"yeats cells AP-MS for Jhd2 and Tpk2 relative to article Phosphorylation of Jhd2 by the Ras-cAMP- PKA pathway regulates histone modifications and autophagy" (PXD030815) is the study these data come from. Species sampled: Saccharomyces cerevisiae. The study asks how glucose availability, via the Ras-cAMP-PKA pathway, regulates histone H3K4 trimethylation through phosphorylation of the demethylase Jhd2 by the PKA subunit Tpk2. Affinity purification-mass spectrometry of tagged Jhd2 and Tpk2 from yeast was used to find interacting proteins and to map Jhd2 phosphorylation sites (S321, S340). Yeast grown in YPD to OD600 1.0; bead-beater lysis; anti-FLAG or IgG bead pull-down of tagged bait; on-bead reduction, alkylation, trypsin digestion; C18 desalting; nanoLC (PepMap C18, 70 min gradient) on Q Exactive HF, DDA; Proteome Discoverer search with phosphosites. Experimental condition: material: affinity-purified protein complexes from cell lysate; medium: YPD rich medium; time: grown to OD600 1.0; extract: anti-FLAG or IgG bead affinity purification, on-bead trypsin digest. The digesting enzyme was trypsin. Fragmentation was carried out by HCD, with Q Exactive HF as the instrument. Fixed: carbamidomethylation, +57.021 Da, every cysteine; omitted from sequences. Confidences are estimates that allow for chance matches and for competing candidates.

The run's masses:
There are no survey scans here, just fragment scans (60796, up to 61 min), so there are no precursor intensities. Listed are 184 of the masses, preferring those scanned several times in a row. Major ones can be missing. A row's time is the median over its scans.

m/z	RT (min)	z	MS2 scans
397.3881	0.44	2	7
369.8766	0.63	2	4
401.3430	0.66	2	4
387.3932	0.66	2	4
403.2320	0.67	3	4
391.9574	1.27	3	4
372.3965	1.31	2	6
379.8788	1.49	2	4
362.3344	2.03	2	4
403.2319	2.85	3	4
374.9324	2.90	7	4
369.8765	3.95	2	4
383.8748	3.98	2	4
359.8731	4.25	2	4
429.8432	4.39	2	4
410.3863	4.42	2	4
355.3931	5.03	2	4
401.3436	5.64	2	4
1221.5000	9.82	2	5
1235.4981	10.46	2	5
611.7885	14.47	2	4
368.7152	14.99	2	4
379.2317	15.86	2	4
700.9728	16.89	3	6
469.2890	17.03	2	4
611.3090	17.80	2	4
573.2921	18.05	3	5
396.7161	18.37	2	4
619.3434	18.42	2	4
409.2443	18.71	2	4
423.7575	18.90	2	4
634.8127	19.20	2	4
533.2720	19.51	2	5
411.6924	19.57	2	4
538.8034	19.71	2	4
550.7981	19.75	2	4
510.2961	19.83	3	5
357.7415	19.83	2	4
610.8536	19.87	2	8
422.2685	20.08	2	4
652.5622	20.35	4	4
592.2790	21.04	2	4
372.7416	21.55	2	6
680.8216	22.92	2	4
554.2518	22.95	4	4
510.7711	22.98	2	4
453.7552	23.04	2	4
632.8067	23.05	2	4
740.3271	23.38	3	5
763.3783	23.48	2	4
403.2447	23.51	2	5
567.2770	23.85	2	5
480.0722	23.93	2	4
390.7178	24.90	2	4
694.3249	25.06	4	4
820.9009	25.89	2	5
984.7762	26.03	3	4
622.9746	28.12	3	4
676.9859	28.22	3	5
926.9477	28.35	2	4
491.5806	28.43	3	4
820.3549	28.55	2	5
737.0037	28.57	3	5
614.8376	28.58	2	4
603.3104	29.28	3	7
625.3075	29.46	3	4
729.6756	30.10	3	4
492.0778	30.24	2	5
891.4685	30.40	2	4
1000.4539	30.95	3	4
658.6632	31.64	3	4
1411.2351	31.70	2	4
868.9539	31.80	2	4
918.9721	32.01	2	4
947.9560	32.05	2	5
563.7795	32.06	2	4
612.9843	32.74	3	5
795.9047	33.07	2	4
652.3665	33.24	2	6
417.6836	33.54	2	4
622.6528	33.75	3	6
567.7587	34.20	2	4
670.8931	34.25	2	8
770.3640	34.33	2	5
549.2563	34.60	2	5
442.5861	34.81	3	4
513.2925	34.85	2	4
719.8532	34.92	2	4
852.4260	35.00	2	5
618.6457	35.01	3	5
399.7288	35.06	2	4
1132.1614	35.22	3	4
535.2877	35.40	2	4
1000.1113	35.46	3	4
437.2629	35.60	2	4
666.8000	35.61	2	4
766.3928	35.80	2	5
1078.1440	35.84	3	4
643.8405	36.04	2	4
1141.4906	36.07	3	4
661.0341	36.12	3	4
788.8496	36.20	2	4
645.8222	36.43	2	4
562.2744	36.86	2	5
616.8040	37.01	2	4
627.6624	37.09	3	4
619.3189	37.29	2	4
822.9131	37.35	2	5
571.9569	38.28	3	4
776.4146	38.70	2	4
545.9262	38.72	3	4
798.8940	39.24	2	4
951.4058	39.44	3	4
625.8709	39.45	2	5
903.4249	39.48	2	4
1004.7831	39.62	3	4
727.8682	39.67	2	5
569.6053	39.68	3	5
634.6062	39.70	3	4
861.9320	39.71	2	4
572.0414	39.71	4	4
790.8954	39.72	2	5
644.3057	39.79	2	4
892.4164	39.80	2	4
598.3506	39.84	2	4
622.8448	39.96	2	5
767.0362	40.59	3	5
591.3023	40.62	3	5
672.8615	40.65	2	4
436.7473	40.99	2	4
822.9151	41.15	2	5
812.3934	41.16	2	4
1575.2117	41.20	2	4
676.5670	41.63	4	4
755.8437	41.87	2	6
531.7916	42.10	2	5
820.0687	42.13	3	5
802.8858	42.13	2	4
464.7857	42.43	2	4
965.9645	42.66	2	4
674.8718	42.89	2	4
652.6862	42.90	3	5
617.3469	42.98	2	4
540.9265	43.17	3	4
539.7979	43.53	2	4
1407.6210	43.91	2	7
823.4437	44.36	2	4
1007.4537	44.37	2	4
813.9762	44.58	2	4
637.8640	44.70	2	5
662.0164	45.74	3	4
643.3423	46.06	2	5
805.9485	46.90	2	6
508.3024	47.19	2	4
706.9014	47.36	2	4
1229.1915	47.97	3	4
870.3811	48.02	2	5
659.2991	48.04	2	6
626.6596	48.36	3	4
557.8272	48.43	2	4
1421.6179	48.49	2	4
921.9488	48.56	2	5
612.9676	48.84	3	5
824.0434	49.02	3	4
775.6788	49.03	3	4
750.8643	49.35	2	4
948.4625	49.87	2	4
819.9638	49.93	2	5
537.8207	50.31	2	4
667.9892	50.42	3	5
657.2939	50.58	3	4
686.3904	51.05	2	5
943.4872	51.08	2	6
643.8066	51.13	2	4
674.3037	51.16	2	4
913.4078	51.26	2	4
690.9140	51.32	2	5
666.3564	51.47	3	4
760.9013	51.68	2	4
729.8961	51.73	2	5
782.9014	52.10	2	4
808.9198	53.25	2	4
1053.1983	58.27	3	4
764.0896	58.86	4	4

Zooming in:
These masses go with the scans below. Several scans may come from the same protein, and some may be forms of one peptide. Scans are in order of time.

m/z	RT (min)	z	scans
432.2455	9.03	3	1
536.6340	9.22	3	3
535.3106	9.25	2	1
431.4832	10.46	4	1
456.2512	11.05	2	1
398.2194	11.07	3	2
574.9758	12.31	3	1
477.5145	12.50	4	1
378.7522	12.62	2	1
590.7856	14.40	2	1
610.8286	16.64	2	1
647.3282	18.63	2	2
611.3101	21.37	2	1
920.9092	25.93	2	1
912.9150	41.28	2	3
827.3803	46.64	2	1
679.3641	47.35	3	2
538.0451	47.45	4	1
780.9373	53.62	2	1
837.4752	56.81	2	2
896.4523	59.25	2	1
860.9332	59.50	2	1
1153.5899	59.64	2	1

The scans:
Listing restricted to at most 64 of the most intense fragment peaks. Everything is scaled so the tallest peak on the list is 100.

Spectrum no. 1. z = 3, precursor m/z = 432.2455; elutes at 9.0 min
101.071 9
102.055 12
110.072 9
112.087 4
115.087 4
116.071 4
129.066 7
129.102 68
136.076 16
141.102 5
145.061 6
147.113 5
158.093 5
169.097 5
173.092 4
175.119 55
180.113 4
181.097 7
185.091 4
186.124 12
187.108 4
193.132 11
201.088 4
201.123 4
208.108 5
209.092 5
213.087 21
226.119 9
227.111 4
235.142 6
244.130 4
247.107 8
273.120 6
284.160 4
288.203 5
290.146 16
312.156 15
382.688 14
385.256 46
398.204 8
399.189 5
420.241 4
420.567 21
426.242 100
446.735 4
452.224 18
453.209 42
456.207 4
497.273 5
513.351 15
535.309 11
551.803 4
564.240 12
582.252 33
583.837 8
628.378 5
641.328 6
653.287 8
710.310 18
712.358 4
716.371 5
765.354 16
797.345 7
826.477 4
Top candidate: QPSRPTDKPLR
Est. probability: 0.99
Source protein: Elongation factor 1-alpha (TEF1, P02994)
Ion assignments: {"101.071": "a1", "112.087": "imm. R-NH3", "158.093": "y1-NH3", "175.119": "y1", "185.091": "int PS", "193.132": "y3²⁺", "208.108": "b2-H2O", "209.092": "b2-NH3", "226.119": "b2", "244.130": "int DK", "288.203": "y2", "382.688": "b7-H2O²⁺", "385.256": "y3", "426.242": "parent-H2O³⁺", "446.735": "b8-H2O²⁺", "452.224": "b4-NH3", "513.351": "y4", "535.309": "y9²⁺", "551.803": "b10-H2O²⁺", "583.837": "y10²⁺", "628.378": "y5", "765.354": "b7-NH3", "826.477": "y7"}

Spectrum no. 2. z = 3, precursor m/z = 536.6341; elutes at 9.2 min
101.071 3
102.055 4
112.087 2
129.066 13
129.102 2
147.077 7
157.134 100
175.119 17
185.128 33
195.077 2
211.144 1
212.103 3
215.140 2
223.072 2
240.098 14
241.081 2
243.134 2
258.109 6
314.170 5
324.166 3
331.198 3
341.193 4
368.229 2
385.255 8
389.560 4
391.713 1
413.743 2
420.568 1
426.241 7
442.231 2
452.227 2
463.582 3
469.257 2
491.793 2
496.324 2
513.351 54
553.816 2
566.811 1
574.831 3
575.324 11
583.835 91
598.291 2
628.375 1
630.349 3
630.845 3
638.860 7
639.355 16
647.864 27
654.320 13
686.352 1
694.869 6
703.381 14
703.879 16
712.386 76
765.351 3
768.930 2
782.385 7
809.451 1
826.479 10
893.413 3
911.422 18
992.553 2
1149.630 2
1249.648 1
Against scan 1, this peptide measures about 313.17 Da heavier. Shared peaks include that scan's y1, y3, y4, y5, y7 and y10²⁺.
Top candidate: AIEQPSRPTDKPLR
Est. probability: 0.99
Source protein: Elongation factor 1-alpha (TEF1, P02994)
Ion assignments: {"101.071": "imm. Q", "102.055": "imm. E", "112.087": "imm. R-NH3", "157.134": "a2", "175.119": "y1", "185.128": "b2", "211.144": "int PL", "215.140": "int IE-CO", "240.098": "int EQ-H2O", "243.134": "int IE", "258.109": "int EQ", "314.170": "b3", "341.193": "int PSR", "368.229": "y3-NH3", "385.255": "y3", "391.713": "b7²⁺", "413.743": "y7²⁺", "442.231": "b4", "491.793": "y8²⁺", "496.324": "y4-NH3", "513.351": "y4", "574.831": "y10-H2O²⁺", "575.324": "y10-NH3²⁺", "583.835": "y10²⁺", "628.375": "y5", "638.860": "y11-H2O²⁺", "639.355": "y11-NH3²⁺", "647.864": "y11²⁺", "654.320": "int PSRPTD", "703.381": "y12-H2O²⁺", "703.879": "y12-NH3²⁺", "712.386": "y12²⁺", "768.930": "y13²⁺", "809.451": "y7-NH3", "826.479": "y7", "1149.630": "y10-NH3"}

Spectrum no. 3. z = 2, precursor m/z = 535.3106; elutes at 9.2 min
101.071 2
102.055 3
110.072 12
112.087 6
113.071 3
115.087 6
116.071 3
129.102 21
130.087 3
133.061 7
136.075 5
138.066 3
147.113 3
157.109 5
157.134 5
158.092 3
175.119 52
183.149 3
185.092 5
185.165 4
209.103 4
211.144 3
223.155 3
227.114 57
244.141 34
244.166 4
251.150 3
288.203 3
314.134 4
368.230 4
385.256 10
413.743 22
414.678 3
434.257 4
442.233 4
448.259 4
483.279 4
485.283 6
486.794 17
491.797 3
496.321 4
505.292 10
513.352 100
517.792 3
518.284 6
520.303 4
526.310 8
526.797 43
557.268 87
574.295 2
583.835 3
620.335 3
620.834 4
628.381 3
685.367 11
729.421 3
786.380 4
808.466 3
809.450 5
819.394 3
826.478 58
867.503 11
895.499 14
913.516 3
Compared with scan 1, this peptide measures about 225.11 Da lighter. Recurring here: scan 1's y1, y2, y3, y4, y5 and y7.
Top candidate: SRPTDKPLR
Est. probability: 0.99
Source protein: Elongation factor 1-alpha (TEF1, P02994)
Ion assignments: {"112.087": "imm. R-NH3", "157.109": "y1-H2O", "158.092": "y1-NH3", "175.119": "y1", "183.149": "int PL-CO", "211.144": "int PL", "227.114": "b2-NH3", "244.141": "b2", "288.203": "y2", "314.134": "int PTD", "368.230": "y3-NH3", "385.256": "y3", "413.743": "y7²⁺", "448.259": "b8²⁺", "483.279": "y8-NH3²⁺", "491.797": "y8²⁺", "496.321": "y4-NH3", "513.352": "y4", "526.310": "parent-H2O²⁺", "526.797": "parent-NH3²⁺", "557.268": "b5", "628.381": "y5", "685.367": "b6", "729.421": "y6", "808.466": "y7-H2O", "809.450": "y7-NH3", "826.478": "y7", "867.503": "a8", "895.499": "b8"}

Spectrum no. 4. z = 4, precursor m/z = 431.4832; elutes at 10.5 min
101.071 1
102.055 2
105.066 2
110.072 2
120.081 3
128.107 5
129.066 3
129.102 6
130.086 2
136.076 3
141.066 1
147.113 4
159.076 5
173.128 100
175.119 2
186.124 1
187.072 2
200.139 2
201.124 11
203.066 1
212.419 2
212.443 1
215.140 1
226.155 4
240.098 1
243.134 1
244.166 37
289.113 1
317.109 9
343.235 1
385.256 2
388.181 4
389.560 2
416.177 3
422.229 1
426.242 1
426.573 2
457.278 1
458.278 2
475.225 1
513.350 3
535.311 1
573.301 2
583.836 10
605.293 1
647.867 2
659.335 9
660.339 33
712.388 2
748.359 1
Relative to scan 2, this peptide measures about 115.02 Da heavier. Shared peaks include that scan's y1, y3, y4, y10²⁺, y11²⁺ and y12²⁺.
Top candidate: DAIEQPSRPTDKPLR
Est. probability: 0.90
Source protein: Elongation factor 1-alpha (TEF1, P02994)
Ion assignments: {"101.071": "imm. Q", "102.055": "imm. E", "159.076": "a2", "175.119": "y1", "187.072": "b2", "385.256": "y3", "389.560": "y10³⁺", "513.350": "y4", "535.311": "y9²⁺", "583.836": "y10²⁺", "647.867": "y11²⁺", "712.388": "y12²⁺"}

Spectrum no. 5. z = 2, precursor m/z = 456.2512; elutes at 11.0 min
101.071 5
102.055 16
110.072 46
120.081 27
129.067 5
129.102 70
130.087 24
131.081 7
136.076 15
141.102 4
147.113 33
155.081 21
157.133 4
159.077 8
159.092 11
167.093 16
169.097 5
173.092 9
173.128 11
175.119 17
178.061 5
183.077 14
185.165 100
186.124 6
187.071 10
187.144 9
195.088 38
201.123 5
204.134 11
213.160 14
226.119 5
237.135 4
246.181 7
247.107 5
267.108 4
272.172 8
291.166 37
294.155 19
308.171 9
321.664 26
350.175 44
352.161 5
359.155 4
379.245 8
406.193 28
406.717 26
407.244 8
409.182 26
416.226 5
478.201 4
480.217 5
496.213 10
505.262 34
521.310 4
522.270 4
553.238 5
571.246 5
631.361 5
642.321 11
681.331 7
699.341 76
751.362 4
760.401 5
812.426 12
Top candidate: VIGHVDSGK
Est. probability: 0.99
Source protein: Elongation factor 1-alpha (TEF1, P02994)
Ion assignments: {"110.072": "imm. H", "129.102": "y1-H2O", "130.087": "y1-NH3", "147.113": "y1", "185.165": "a2", "186.124": "y2-H2O", "195.088": "y4-NH3²⁺", "204.134": "y2", "213.160": "b2", "237.135": "int HV", "291.166": "y3", "294.155": "int GHV", "308.171": "int IGH", "321.664": "y6²⁺", "350.175": "y7²⁺", "352.161": "int HVD", "359.155": "int VDSG", "379.245": "a4", "406.193": "y4", "406.717": "y8²⁺", "407.244": "b4", "409.182": "int GHVD", "505.262": "y5", "642.321": "y6", "681.331": "y7-H2O", "699.341": "y7", "812.426": "y8"}

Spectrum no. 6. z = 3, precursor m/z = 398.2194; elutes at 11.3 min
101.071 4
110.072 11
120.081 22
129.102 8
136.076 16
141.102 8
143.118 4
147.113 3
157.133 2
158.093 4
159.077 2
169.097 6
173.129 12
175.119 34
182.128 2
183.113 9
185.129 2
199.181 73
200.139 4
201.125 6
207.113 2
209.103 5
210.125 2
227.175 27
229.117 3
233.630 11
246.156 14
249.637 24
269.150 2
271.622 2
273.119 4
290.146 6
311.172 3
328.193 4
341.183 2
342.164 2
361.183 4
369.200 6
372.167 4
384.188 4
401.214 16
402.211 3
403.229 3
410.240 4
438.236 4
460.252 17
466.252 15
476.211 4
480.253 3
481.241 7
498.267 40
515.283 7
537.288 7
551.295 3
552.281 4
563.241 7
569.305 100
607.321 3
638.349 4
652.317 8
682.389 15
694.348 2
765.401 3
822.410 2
Top candidate: QVTVIDAPGHR
Est. probability: 0.99
Source protein: Elongation factor 1-alpha (TEF1, P02994)
Ion assignments: {"101.071": "a1", "110.072": "imm. H", "158.093": "y1-NH3", "175.119": "y1", "200.139": "a2", "210.125": "b2-H2O", "233.630": "y4²⁺", "269.150": "y5²⁺", "311.172": "b3-H2O", "369.200": "y3", "410.240": "b4-H2O", "466.252": "y4", "537.288": "y5", "638.349": "b6-H2O", "652.317": "y6", "765.401": "y7"}

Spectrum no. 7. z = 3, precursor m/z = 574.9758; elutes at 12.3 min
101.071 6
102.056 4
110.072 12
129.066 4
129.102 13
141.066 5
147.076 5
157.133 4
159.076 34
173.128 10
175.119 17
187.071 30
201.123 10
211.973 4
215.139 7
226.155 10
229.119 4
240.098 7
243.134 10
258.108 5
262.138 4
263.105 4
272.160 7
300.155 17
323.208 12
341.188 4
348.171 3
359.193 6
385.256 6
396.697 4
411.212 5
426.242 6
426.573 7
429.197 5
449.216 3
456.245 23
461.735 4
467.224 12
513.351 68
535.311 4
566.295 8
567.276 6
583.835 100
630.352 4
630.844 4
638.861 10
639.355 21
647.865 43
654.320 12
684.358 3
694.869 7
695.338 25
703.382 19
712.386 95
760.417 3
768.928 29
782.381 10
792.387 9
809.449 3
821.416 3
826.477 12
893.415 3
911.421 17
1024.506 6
Same neutral mass as scan 4, at another charge, but 2 min later. The peaks in common include scan 4's b2, y1, y3, y4, y9²⁺, y10²⁺, y11²⁺ and y12²⁺.
Top candidate: DAIEQPSRPTDKPLR
Est. probability: 0.99
Source protein: Elongation factor 1-alpha (TEF1, P02994)
Ion assignments: {"101.071": "imm. Q", "102.056": "imm. E", "159.076": "a2", "175.119": "y1", "187.071": "b2", "215.139": "int IE-CO", "226.155": "int KP", "240.098": "int EQ-H2O", "243.134": "int IE", "258.108": "int EQ", "272.160": "a3", "300.155": "b3", "385.256": "y3", "429.197": "b4", "513.351": "y4", "535.311": "y9²⁺", "583.835": "y10²⁺", "638.861": "y11-H2O²⁺", "639.355": "y11-NH3²⁺", "647.865": "y11²⁺", "654.320": "int PSRPTD", "703.382": "y12-H2O²⁺", "712.386": "y12²⁺", "760.417": "y13-NH3²⁺", "768.928": "y13²⁺", "809.449": "y7-NH3", "826.477": "y7"}

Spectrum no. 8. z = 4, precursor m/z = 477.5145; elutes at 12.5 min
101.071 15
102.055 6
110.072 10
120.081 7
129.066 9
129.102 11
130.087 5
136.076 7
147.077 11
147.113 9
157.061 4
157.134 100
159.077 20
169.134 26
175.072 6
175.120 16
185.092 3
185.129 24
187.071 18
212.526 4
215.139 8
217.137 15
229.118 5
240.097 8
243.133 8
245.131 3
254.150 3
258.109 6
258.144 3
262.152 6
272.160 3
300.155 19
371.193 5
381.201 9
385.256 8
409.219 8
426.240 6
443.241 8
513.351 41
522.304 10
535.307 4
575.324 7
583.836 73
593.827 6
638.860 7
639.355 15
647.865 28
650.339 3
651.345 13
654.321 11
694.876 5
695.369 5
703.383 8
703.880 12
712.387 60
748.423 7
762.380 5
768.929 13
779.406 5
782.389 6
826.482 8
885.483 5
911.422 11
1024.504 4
Relative to scan 7, this peptide measures about 184.12 Da heavier. The peaks in common include scan 7's y3, y4, y7, y9²⁺, y10²⁺, y11²⁺, y12²⁺ and y13²⁺. Shifted by that mass: that scan's b2 to 371.193 (b4 here).
Top candidate: AIDAIEQPSRPTDKPLR
Est. probability: 0.99
Source protein: Elongation factor 1-alpha (TEF1, P02994)
Ion assignments: {"101.071": "imm. Q", "102.055": "imm. E", "157.134": "a2", "159.077": "int DA-CO", "175.120": "y1", "185.092": "int PS", "185.129": "b2", "187.071": "int DA", "215.139": "int IE-CO", "229.118": "int ID", "240.097": "int EQ-H2O", "243.133": "int IE", "258.109": "int EQ", "272.160": "a3", "300.155": "b3", "371.193": "b4", "385.256": "y3", "513.351": "y4", "535.307": "y9²⁺", "575.324": "y10-NH3²⁺", "583.836": "y10²⁺", "638.860": "y11-H2O²⁺", "639.355": "y11-NH3²⁺", "647.865": "y11²⁺", "654.321": "int PSRPTD", "703.383": "y12-H2O²⁺", "703.880": "y12-NH3²⁺", "712.387": "y12²⁺", "768.929": "y13²⁺", "826.482": "y7"}

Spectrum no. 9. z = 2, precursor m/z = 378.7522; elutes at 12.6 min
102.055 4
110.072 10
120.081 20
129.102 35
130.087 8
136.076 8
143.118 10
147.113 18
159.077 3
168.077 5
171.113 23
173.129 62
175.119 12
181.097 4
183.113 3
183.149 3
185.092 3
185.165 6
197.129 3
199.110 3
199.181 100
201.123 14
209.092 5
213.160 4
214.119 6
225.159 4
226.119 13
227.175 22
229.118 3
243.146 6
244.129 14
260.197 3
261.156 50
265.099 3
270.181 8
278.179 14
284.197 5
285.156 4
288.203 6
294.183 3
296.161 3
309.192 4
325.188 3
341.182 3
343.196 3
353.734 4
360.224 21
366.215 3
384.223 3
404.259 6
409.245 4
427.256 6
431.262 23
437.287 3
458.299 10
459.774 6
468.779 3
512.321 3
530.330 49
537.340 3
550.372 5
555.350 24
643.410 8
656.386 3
Top candidate: LIVAVNK
Est. probability: 0.99
Source protein: Elongation factor 1-alpha (TEF1, P02994)
Ion assignments: {"129.102": "y1-H2O", "130.087": "y1-NH3", "143.118": "int VA-CO", "147.113": "y1", "171.113": "int VA", "185.165": "int IV-CO", "199.181": "a2", "213.160": "int IV", "214.119": "int VN", "227.175": "b2", "243.146": "y2-H2O", "244.129": "y2-NH3", "261.156": "y2", "270.181": "int VAV", "284.197": "int IVA", "285.156": "int AVN", "343.196": "y3-NH3", "360.224": "y3", "384.223": "int VAVN", "431.262": "y4", "530.330": "y5", "643.410": "y6"}

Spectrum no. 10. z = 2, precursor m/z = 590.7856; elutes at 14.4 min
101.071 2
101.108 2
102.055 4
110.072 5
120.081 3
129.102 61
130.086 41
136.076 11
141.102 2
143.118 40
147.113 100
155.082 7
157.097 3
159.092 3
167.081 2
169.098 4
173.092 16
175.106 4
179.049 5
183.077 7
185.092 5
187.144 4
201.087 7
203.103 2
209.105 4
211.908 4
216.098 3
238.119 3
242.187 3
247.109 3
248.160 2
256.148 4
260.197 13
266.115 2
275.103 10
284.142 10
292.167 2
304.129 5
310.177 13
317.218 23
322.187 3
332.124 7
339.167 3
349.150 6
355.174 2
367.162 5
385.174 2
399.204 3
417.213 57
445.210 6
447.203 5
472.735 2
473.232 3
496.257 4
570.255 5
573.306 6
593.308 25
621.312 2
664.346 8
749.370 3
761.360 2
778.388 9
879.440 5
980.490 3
Top candidate: EATTNAPWYK
Est. probability: 0.99
Source protein: Elongation factor 1-alpha (TEF1, P02994)
Ion assignments: {"101.108": "imm. K", "102.055": "a1", "129.102": "y1-H2O", "130.086": "y1-NH3", "136.076": "imm. Y", "141.102": "int AP-CO", "147.113": "y1", "159.092": "imm. W", "169.098": "int AP", "173.092": "a2", "183.077": "b2-H2O", "185.092": "int TT-H2O", "201.087": "b2", "203.103": "int TT", "216.098": "int TN", "284.142": "int PW", "292.167": "y2-H2O", "310.177": "y2", "355.174": "int APW", "385.174": "b4-H2O", "447.203": "int PWY", "496.257": "y3", "570.255": "b6-H2O", "593.308": "y4", "664.346": "y5", "761.360": "y6-NH3", "778.388": "y6", "879.440": "y7", "980.490": "y8"}

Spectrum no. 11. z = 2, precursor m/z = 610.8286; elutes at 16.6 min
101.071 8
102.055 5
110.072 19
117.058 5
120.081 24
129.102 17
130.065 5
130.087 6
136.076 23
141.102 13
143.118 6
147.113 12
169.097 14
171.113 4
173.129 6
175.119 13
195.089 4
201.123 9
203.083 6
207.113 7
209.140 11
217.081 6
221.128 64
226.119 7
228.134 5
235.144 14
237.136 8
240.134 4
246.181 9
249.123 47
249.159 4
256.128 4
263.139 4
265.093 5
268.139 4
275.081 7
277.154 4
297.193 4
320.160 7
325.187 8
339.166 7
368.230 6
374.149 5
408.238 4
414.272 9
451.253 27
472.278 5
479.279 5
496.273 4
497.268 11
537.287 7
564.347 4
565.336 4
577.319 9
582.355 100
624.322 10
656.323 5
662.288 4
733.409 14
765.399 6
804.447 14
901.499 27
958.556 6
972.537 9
Top candidate: TFAPAGVTTEVK
Est. probability: 0.99
Source protein: Elongation factor 1-alpha (TEF1, P02994)
Ion assignments: {"102.055": "imm. E", "120.081": "imm. F", "129.102": "y1-H2O", "130.087": "y1-NH3", "147.113": "y1", "221.128": "a2", "226.119": "int PAG", "228.134": "int AGV", "240.134": "int APA", "246.181": "y2", "249.123": "b2", "320.160": "b3", "325.187": "int PAGV", "451.253": "y9²⁺", "577.319": "y5", "733.409": "y7", "804.447": "y8", "901.499": "y9", "972.537": "y10"}

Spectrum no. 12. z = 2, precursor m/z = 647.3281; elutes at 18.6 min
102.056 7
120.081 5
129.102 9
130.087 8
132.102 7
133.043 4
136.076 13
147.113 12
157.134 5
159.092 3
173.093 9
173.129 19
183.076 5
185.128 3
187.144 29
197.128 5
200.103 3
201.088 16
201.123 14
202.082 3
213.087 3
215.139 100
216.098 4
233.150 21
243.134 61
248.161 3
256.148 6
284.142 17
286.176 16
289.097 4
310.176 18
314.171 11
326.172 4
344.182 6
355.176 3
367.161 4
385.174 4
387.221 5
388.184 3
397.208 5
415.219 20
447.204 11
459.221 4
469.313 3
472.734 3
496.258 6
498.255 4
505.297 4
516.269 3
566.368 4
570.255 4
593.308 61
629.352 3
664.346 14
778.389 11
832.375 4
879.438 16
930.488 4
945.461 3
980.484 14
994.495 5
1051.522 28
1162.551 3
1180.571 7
Relative to scan 10, this peptide measures about 113.08 Da heavier. The peaks in common include that scan's y1, y2, y3, y4, y5, y6, y7 and y8. Shifted by that mass: that scan's b2 to 314.171 (b3 here).
Top candidate: IEATTNAPWYK
Est. probability: 0.99
Source protein: Elongation factor 1-alpha (TEF1, P02994)
Ion assignments: {"102.056": "imm. E", "129.102": "y1-H2O", "130.087": "y1-NH3", "136.076": "imm. Y", "147.113": "y1", "159.092": "imm. W", "173.093": "int AT", "183.076": "int EA-H2O", "201.088": "int EA", "215.139": "a2", "216.098": "int TN", "243.134": "b2", "284.142": "int PW", "286.176": "a3", "310.176": "y2", "314.171": "b3", "355.176": "int APW", "387.221": "a4", "388.184": "int ATTN", "397.208": "b4-H2O", "415.219": "b4", "447.204": "int PWY", "496.258": "y3", "498.255": "b5-H2O", "516.269": "b5", "593.308": "y4", "664.346": "y5", "778.389": "y6", "879.438": "y7", "980.484": "y8", "1051.522": "y9", "1162.551": "y10-H2O", "1180.571": "y10"}

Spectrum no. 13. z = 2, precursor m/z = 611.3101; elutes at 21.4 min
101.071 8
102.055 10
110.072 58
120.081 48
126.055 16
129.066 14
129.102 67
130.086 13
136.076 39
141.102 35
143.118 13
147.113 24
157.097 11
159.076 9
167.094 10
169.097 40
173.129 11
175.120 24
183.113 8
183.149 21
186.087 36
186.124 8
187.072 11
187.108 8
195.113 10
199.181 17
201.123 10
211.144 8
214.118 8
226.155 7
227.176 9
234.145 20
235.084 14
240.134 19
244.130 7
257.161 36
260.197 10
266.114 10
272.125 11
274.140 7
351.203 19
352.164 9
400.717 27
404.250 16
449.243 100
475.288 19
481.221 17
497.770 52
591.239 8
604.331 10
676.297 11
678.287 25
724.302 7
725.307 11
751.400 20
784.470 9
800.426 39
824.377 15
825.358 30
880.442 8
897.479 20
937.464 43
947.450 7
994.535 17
Top candidate: AGGVGEFEAGISK
Est. probability: 0.99
Source protein: Elongation factor 1-alpha (TEF1, P02994)
Ion assignments: {"101.071": "a2", "102.055": "imm. E", "120.081": "imm. F", "129.066": "b2", "129.102": "y1-H2O", "130.086": "y1-NH3", "147.113": "y1", "186.087": "b3", "214.118": "int GGV", "234.145": "y2", "404.250": "y4", "475.288": "y5", "604.331": "y6", "751.400": "y7", "880.442": "y8", "937.464": "y9"}

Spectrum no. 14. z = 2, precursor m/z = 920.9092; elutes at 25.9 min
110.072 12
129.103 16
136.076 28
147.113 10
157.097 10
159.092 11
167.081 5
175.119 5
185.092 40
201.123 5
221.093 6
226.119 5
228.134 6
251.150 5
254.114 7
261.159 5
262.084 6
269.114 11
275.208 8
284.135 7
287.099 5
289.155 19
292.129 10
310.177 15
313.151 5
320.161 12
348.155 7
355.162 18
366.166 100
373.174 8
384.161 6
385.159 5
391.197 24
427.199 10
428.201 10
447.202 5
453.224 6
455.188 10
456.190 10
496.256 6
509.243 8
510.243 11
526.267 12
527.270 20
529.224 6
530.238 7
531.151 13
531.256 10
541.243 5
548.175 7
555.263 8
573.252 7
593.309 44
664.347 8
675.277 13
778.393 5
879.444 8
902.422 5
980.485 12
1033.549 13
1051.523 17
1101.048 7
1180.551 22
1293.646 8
Relative to scan 12, this peptide measures about 547.16 Da heavier. Recurring here: scan 12's y2, y3, y4, y5, y6, y7, y8 and y9.
Top candidate: NGDNM[Oxidation]IEATTNAPWYK
Est. probability: 0.99
Source protein: Elongation factor 1-alpha (TEF1, P02994)
Ion assignments: {"129.103": "y1-H2O", "136.076": "imm. Y", "147.113": "y1", "159.092": "imm. W", "287.099": "b3", "310.177": "y2", "447.202": "int PWY", "496.256": "y3", "526.267": "y9²⁺", "531.151": "b5-NH3", "548.175": "b5", "593.309": "y4", "664.347": "y5", "778.393": "y6", "879.444": "y7", "980.485": "y8", "1051.523": "y9", "1293.646": "y11"}

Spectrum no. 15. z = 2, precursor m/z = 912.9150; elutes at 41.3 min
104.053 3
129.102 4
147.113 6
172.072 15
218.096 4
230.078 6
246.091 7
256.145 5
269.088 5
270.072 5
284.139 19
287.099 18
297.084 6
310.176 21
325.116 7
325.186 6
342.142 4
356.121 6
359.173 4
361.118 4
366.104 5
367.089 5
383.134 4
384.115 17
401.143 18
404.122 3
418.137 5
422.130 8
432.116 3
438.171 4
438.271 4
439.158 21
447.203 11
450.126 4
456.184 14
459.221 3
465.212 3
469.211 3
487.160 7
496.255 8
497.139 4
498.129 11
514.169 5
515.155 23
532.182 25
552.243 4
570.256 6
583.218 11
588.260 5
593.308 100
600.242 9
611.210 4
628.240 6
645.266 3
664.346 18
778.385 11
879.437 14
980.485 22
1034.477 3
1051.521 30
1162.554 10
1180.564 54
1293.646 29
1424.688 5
Compared with scan 14, this peptide measures about 15.99 Da lighter. The peaks in common include that scan's y3, y4, y5, y6, y7, y8, y9 and y11. Shifted by that mass: that scan's b5 to 532.182.
Top candidate: NGDNMIEATTNAPWYK
Est. probability: 0.99
Source protein: Elongation factor 1-alpha (TEF1, P02994)
Ion assignments: {"104.053": "imm. M", "129.102": "y1-H2O", "147.113": "y1", "172.072": "b2", "218.096": "int NM-CO", "230.078": "int DN", "246.091": "int NM", "256.145": "int PW-CO", "269.088": "b3-H2O", "270.072": "b3-NH3", "284.139": "int PW", "287.099": "b3", "310.176": "y2", "359.173": "int NMI", "361.118": "int DNM", "383.134": "b4-H2O", "384.115": "b4-NH3", "401.143": "b4", "418.137": "int GDNM", "447.203": "int PWY", "496.255": "y3", "514.169": "b5-H2O", "515.155": "b5-NH3", "532.182": "b5", "593.308": "y4", "628.240": "b6-NH3", "645.266": "b6", "664.346": "y5", "778.385": "y6", "879.437": "y7", "980.485": "y8", "1051.521": "y9", "1162.554": "y10-H2O", "1180.564": "y10", "1293.646": "y11", "1424.688": "y12"}

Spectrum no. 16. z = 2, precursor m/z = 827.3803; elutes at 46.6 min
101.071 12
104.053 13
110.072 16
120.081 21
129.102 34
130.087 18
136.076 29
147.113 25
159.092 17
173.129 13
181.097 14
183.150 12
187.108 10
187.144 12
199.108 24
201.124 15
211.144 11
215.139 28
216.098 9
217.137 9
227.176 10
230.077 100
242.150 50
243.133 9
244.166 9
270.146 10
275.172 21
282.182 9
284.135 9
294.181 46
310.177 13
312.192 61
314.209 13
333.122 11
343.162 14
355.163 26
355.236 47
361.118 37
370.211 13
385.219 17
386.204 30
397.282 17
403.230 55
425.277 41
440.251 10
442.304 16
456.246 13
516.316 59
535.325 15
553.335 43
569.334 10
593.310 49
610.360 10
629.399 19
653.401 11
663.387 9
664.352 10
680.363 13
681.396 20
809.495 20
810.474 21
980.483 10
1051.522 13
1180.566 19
Compared with scan 15, this peptide measures about 171.07 Da lighter. Recurring here: that scan's y1, y2, y4, y5, y8, y9 and y10. Moved by the same mass: that scan's b4 to 230.077 (b2 here), b5 to 361.118 (b3 here).
Top candidate: DNMIEATTNAPWYK
Est. probability: 0.99
Source protein: Elongation factor 1-alpha (TEF1, P02994)
Ion assignments: {"104.053": "imm. M", "129.102": "y1-H2O", "130.087": "y1-NH3", "136.076": "imm. Y", "147.113": "y1", "159.092": "imm. W", "230.077": "b2", "310.177": "y2", "333.122": "a3", "361.118": "b3", "593.310": "y4", "664.352": "y5", "980.483": "y8", "1051.522": "y9", "1180.566": "y10"}

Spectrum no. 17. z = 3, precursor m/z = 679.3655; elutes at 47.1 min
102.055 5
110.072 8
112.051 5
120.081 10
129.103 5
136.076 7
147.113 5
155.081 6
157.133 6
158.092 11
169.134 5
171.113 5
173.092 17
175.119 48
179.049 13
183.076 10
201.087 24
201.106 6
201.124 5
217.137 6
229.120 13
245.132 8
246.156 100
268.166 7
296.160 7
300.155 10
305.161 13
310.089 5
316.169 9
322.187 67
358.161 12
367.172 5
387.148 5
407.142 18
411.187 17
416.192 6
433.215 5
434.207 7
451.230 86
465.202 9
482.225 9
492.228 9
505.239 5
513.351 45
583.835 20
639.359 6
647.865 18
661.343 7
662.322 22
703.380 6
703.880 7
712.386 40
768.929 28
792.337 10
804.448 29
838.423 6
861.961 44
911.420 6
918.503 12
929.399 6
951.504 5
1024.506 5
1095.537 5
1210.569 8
Compared with scan 8, the neutral mass is about 129.05 Da heavier. The peaks in common include that scan's y1, y4, y10²⁺, y11²⁺, y12²⁺ and y13²⁺.
Top candidate: EAIDAIEQPSRPTDKPLR
Est. probability: 0.99
Source protein: Elongation factor 1-alpha (TEF1, P02994)
Ion assignments: {"102.055": "a1", "158.092": "y1-NH3", "173.092": "a2", "175.119": "y1", "183.076": "b2-H2O", "201.087": "b2", "201.124": "int ID-CO", "229.120": "int ID", "296.160": "b3-H2O", "300.155": "int AID", "411.187": "b4-H2O", "482.225": "b5-H2O", "513.351": "y4", "583.835": "y10²⁺", "647.865": "y11²⁺", "703.380": "y12-H2O²⁺", "703.880": "y12-NH3²⁺", "712.386": "y12²⁺", "768.929": "y13²⁺", "804.448": "y14²⁺", "861.961": "y15²⁺", "918.503": "y16²⁺"}

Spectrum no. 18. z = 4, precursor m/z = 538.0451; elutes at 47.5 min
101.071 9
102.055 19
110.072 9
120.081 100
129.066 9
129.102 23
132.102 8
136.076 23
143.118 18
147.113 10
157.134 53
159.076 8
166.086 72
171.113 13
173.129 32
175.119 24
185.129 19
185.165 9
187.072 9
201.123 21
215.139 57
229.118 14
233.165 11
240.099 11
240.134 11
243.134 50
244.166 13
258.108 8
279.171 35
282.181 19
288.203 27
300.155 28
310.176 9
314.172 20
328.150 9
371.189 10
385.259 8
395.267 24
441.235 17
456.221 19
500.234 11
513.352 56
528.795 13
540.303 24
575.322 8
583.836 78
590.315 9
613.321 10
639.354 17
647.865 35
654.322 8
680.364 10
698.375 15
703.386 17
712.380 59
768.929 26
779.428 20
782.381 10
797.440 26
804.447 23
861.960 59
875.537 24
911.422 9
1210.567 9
Against scan 17, this peptide measures about 113.08 Da heavier. Recurring here: that scan's y1, y4, y10²⁺, y11²⁺, y12²⁺, y13²⁺, y14²⁺ and y15²⁺. Moved by the same mass: that scan's b2 to 314.172 (b3 here).
Top candidate: LEAIDAIEQPSRPTDKPLR
Est. probability: 0.99
Source protein: Elongation factor 1-alpha (TEF1, P02994)
Ion assignments: {"101.071": "imm. Q", "102.055": "imm. E", "175.119": "y1", "215.139": "a2", "243.134": "b2", "288.203": "y2", "300.155": "int AID", "314.172": "b3", "385.259": "y3", "513.352": "y4", "575.322": "y10-NH3²⁺", "583.836": "y10²⁺", "613.321": "b6", "639.354": "y11-NH3²⁺", "647.865": "y11²⁺", "654.322": "int PSRPTD", "703.386": "y12-H2O²⁺", "712.380": "y12²⁺", "768.929": "y13²⁺", "804.447": "y14²⁺", "861.960": "y15²⁺"}

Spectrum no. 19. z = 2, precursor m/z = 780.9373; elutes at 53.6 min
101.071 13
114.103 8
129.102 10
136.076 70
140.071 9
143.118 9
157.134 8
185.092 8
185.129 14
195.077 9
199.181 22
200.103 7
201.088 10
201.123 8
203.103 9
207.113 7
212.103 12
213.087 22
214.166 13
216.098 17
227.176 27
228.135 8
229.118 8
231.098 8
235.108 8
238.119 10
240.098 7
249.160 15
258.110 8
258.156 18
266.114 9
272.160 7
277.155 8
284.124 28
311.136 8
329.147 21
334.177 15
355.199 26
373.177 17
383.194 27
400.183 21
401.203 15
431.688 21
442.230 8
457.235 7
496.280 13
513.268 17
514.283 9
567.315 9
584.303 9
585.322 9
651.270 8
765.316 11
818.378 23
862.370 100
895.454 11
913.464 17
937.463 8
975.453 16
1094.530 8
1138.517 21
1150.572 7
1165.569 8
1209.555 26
Top candidate: LIIAGGVGEFEAGISK
Est. probability: 0.60
Source protein: Elongation factor 1-alpha (TEF1, P02994), if the peptide is right
Ion assignments: {"129.102": "y1-H2O", "199.181": "a2", "227.176": "b2", "937.463": "y9", "1150.572": "y12"}

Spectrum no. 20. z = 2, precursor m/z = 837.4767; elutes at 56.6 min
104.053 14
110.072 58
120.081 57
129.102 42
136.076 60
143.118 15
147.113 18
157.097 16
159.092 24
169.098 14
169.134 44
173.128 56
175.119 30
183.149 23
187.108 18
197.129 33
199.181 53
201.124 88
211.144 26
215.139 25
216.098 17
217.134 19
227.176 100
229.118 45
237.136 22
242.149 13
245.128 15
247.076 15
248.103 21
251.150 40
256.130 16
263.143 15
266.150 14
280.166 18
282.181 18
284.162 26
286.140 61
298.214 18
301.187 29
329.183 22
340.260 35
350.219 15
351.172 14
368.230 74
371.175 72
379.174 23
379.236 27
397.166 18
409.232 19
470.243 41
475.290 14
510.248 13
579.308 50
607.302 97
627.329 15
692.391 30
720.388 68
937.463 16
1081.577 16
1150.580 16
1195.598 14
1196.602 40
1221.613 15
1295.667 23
Relative to scan 13, the neutral mass is about 452.33 Da heavier. Shared peaks include scan 13's y1, y5 and y9.
Top candidate: ILIIAGGVGEFEAGISK
Est. probability: 0.90
Source protein: Elongation factor 1-alpha (TEF1, P02994)
Ion assignments: {"120.081": "imm. F", "129.102": "y1-H2O", "147.113": "y1", "199.181": "a2", "227.176": "b2", "340.260": "b3", "475.290": "y5", "937.463": "y9", "1150.580": "y12", "1221.613": "y13"}

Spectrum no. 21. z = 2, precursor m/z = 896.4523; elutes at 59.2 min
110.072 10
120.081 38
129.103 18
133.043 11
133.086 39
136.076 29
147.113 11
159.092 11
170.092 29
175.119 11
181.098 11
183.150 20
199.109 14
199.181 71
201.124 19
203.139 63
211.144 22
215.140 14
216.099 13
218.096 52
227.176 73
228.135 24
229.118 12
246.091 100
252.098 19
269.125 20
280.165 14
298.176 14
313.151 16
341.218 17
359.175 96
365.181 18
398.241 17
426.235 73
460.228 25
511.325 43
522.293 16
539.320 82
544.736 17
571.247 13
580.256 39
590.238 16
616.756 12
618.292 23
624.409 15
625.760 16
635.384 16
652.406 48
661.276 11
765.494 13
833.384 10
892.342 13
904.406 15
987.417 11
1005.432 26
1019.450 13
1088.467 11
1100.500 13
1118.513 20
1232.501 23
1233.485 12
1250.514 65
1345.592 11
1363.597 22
Top candidate: NMITGTSQADCAILIIA
Est. probability: 0.99
Source protein: Elongation factor 1-alpha (TEF1, P02994)
Ion assignments: {"133.043": "imm. C(cam)", "203.139": "y2", "218.096": "a2", "246.091": "b2", "359.175": "b3", "618.292": "b6", "833.384": "b8", "1019.450": "b10", "1232.501": "b12-H2O", "1233.485": "b12-NH3", "1250.514": "b12", "1345.592": "b13-H2O", "1363.597": "b13"}

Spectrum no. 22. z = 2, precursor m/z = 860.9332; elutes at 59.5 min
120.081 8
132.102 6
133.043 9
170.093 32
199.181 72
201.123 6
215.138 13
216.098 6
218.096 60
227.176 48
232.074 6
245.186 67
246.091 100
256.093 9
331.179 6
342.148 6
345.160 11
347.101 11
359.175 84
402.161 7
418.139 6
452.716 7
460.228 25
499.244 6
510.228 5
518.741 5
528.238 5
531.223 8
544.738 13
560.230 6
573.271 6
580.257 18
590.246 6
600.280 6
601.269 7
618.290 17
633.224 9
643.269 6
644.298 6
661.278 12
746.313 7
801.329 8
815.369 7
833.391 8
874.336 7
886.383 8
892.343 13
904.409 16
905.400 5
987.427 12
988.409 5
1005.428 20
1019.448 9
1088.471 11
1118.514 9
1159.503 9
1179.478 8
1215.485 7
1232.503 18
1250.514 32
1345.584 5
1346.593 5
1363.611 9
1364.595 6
Relative to scan 21, this peptide measures about 71.04 Da lighter. Shared peaks include scan 21's b2, b3, b6, b10 and b12. Moved by the same mass: scan 21's y2 to 132.102 (y1 here).
Top candidate: NMITGTSQADCAILII
Est. probability: 0.99
Source protein: Elongation factor 1-alpha (TEF1, P02994)
Ion assignments: {"132.102": "y1", "133.043": "imm. C(cam)", "215.138": "int IT", "216.098": "int SQ", "218.096": "a2", "227.176": "y2-H2O", "232.074": "int CA", "245.186": "y2", "246.091": "b2", "331.179": "a3", "342.148": "b3-NH3", "345.160": "int CAI", "347.101": "int ADC", "359.175": "b3", "402.161": "int SQAD", "418.139": "int ADCA", "600.280": "b6-H2O", "601.269": "b6-NH3", "618.290": "b6", "815.369": "b8-H2O", "1019.448": "b10", "1179.478": "b11", "1232.503": "b12-H2O", "1250.514": "b12", "1345.584": "b13-H2O", "1346.593": "b13-H2O isotope"}

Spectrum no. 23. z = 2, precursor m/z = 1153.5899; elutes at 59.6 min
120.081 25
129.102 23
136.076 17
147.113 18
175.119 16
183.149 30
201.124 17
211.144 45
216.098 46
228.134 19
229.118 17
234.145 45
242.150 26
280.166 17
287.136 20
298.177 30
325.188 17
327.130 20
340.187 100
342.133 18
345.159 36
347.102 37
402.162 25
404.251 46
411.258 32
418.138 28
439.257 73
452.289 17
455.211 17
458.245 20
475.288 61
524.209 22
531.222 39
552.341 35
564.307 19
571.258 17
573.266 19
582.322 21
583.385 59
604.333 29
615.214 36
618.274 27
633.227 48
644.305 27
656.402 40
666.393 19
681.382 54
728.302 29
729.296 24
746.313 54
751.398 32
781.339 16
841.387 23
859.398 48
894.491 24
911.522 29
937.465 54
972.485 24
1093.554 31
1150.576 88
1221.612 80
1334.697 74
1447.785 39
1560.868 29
Relative to scan 20, this peptide measures about 632.23 Da heavier. The peaks in common include that scan's y1, y5, y9, y12 and y13. Moved by the same mass: scan 20's b2 to 859.398 (b8 here), b3 to 972.485 (b9 here).
Top candidate: SQADCAILIIAGGVGEFEAGISK
Est. probability: 0.99
Source protein: Elongation factor 1-alpha (TEF1, P02994)
Ion assignments: {"120.081": "imm. F", "129.102": "y1-H2O", "147.113": "y1", "201.124": "int IS", "216.098": "b2", "234.145": "y2", "242.150": "int IAG", "287.136": "b3", "345.159": "int CAI", "347.102": "int ADC", "402.162": "b4", "404.251": "y4", "418.138": "int ADCA", "458.245": "int CAIL", "475.288": "y5", "604.333": "y6", "615.214": "b6-H2O", "633.227": "b6", "728.302": "b7-H2O", "746.313": "b7", "751.398": "y7", "841.387": "b8-H2O", "859.398": "b8", "937.465": "y9", "972.485": "b9", "1093.554": "y11", "1150.576": "y12", "1221.612": "y13", "1334.697": "y14", "1447.785": "y15", "1560.868": "y16"}

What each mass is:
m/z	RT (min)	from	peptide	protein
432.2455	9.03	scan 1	QPSRPTDKPLR	TEF1
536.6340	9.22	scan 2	AIEQPSRPTDKPLR	TEF1
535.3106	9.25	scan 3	SRPTDKPLR	TEF1
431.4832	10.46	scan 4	DAIEQPSRPTDKPLR	TEF1
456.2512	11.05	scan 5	VIGHVDSGK	TEF1
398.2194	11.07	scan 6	QVTVIDAPGHR	TEF1
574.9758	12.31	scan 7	DAIEQPSRPTDKPLR	TEF1
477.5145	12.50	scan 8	AIDAIEQPSRPTDKPLR	TEF1
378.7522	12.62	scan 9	LIVAVNK	TEF1
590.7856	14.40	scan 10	EATTNAPWYK	TEF1
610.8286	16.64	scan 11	TFAPAGVTTEVK	TEF1
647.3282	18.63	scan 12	IEATTNAPWYK	TEF1
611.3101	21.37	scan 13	AGGVGEFEAGISK	TEF1
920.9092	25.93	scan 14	NGDNM[Oxidation]IEATTNAPWYK	TEF1
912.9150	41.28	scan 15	NGDNMIEATTNAPWYK	TEF1
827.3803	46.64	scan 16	DNMIEATTNAPWYK	TEF1
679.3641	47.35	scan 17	EAIDAIEQPSRPTDKPLR	TEF1
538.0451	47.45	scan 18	LEAIDAIEQPSRPTDKPLR	TEF1
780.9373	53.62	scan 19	LIIAGGVGEFEAGISK (uncertain)	TEF1, if the peptide is right
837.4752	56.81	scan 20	ILIIAGGVGEFEAGISK	TEF1
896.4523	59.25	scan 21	NMITGTSQADCAILIIA	TEF1
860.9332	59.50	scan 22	NMITGTSQADCAILII	TEF1
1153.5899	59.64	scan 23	SQADCAILIIAGGVGEFEAGISK	TEF1

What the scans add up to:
- Scans 1, 2, 3, 4, 5, 6, 7, 8, 9, 10, 11, 12, 13, 14, 15, 16, 17, 18, 20, 21, 22 and 23: 20 peptides of Elongation factor 1-alpha (TEF1, P02994). These scans cover residues 12-20, 86-96, 101-129, 148-154, 195-210, 227-245 and 277-288 of its 458 residues. Scan 19 may belong here too.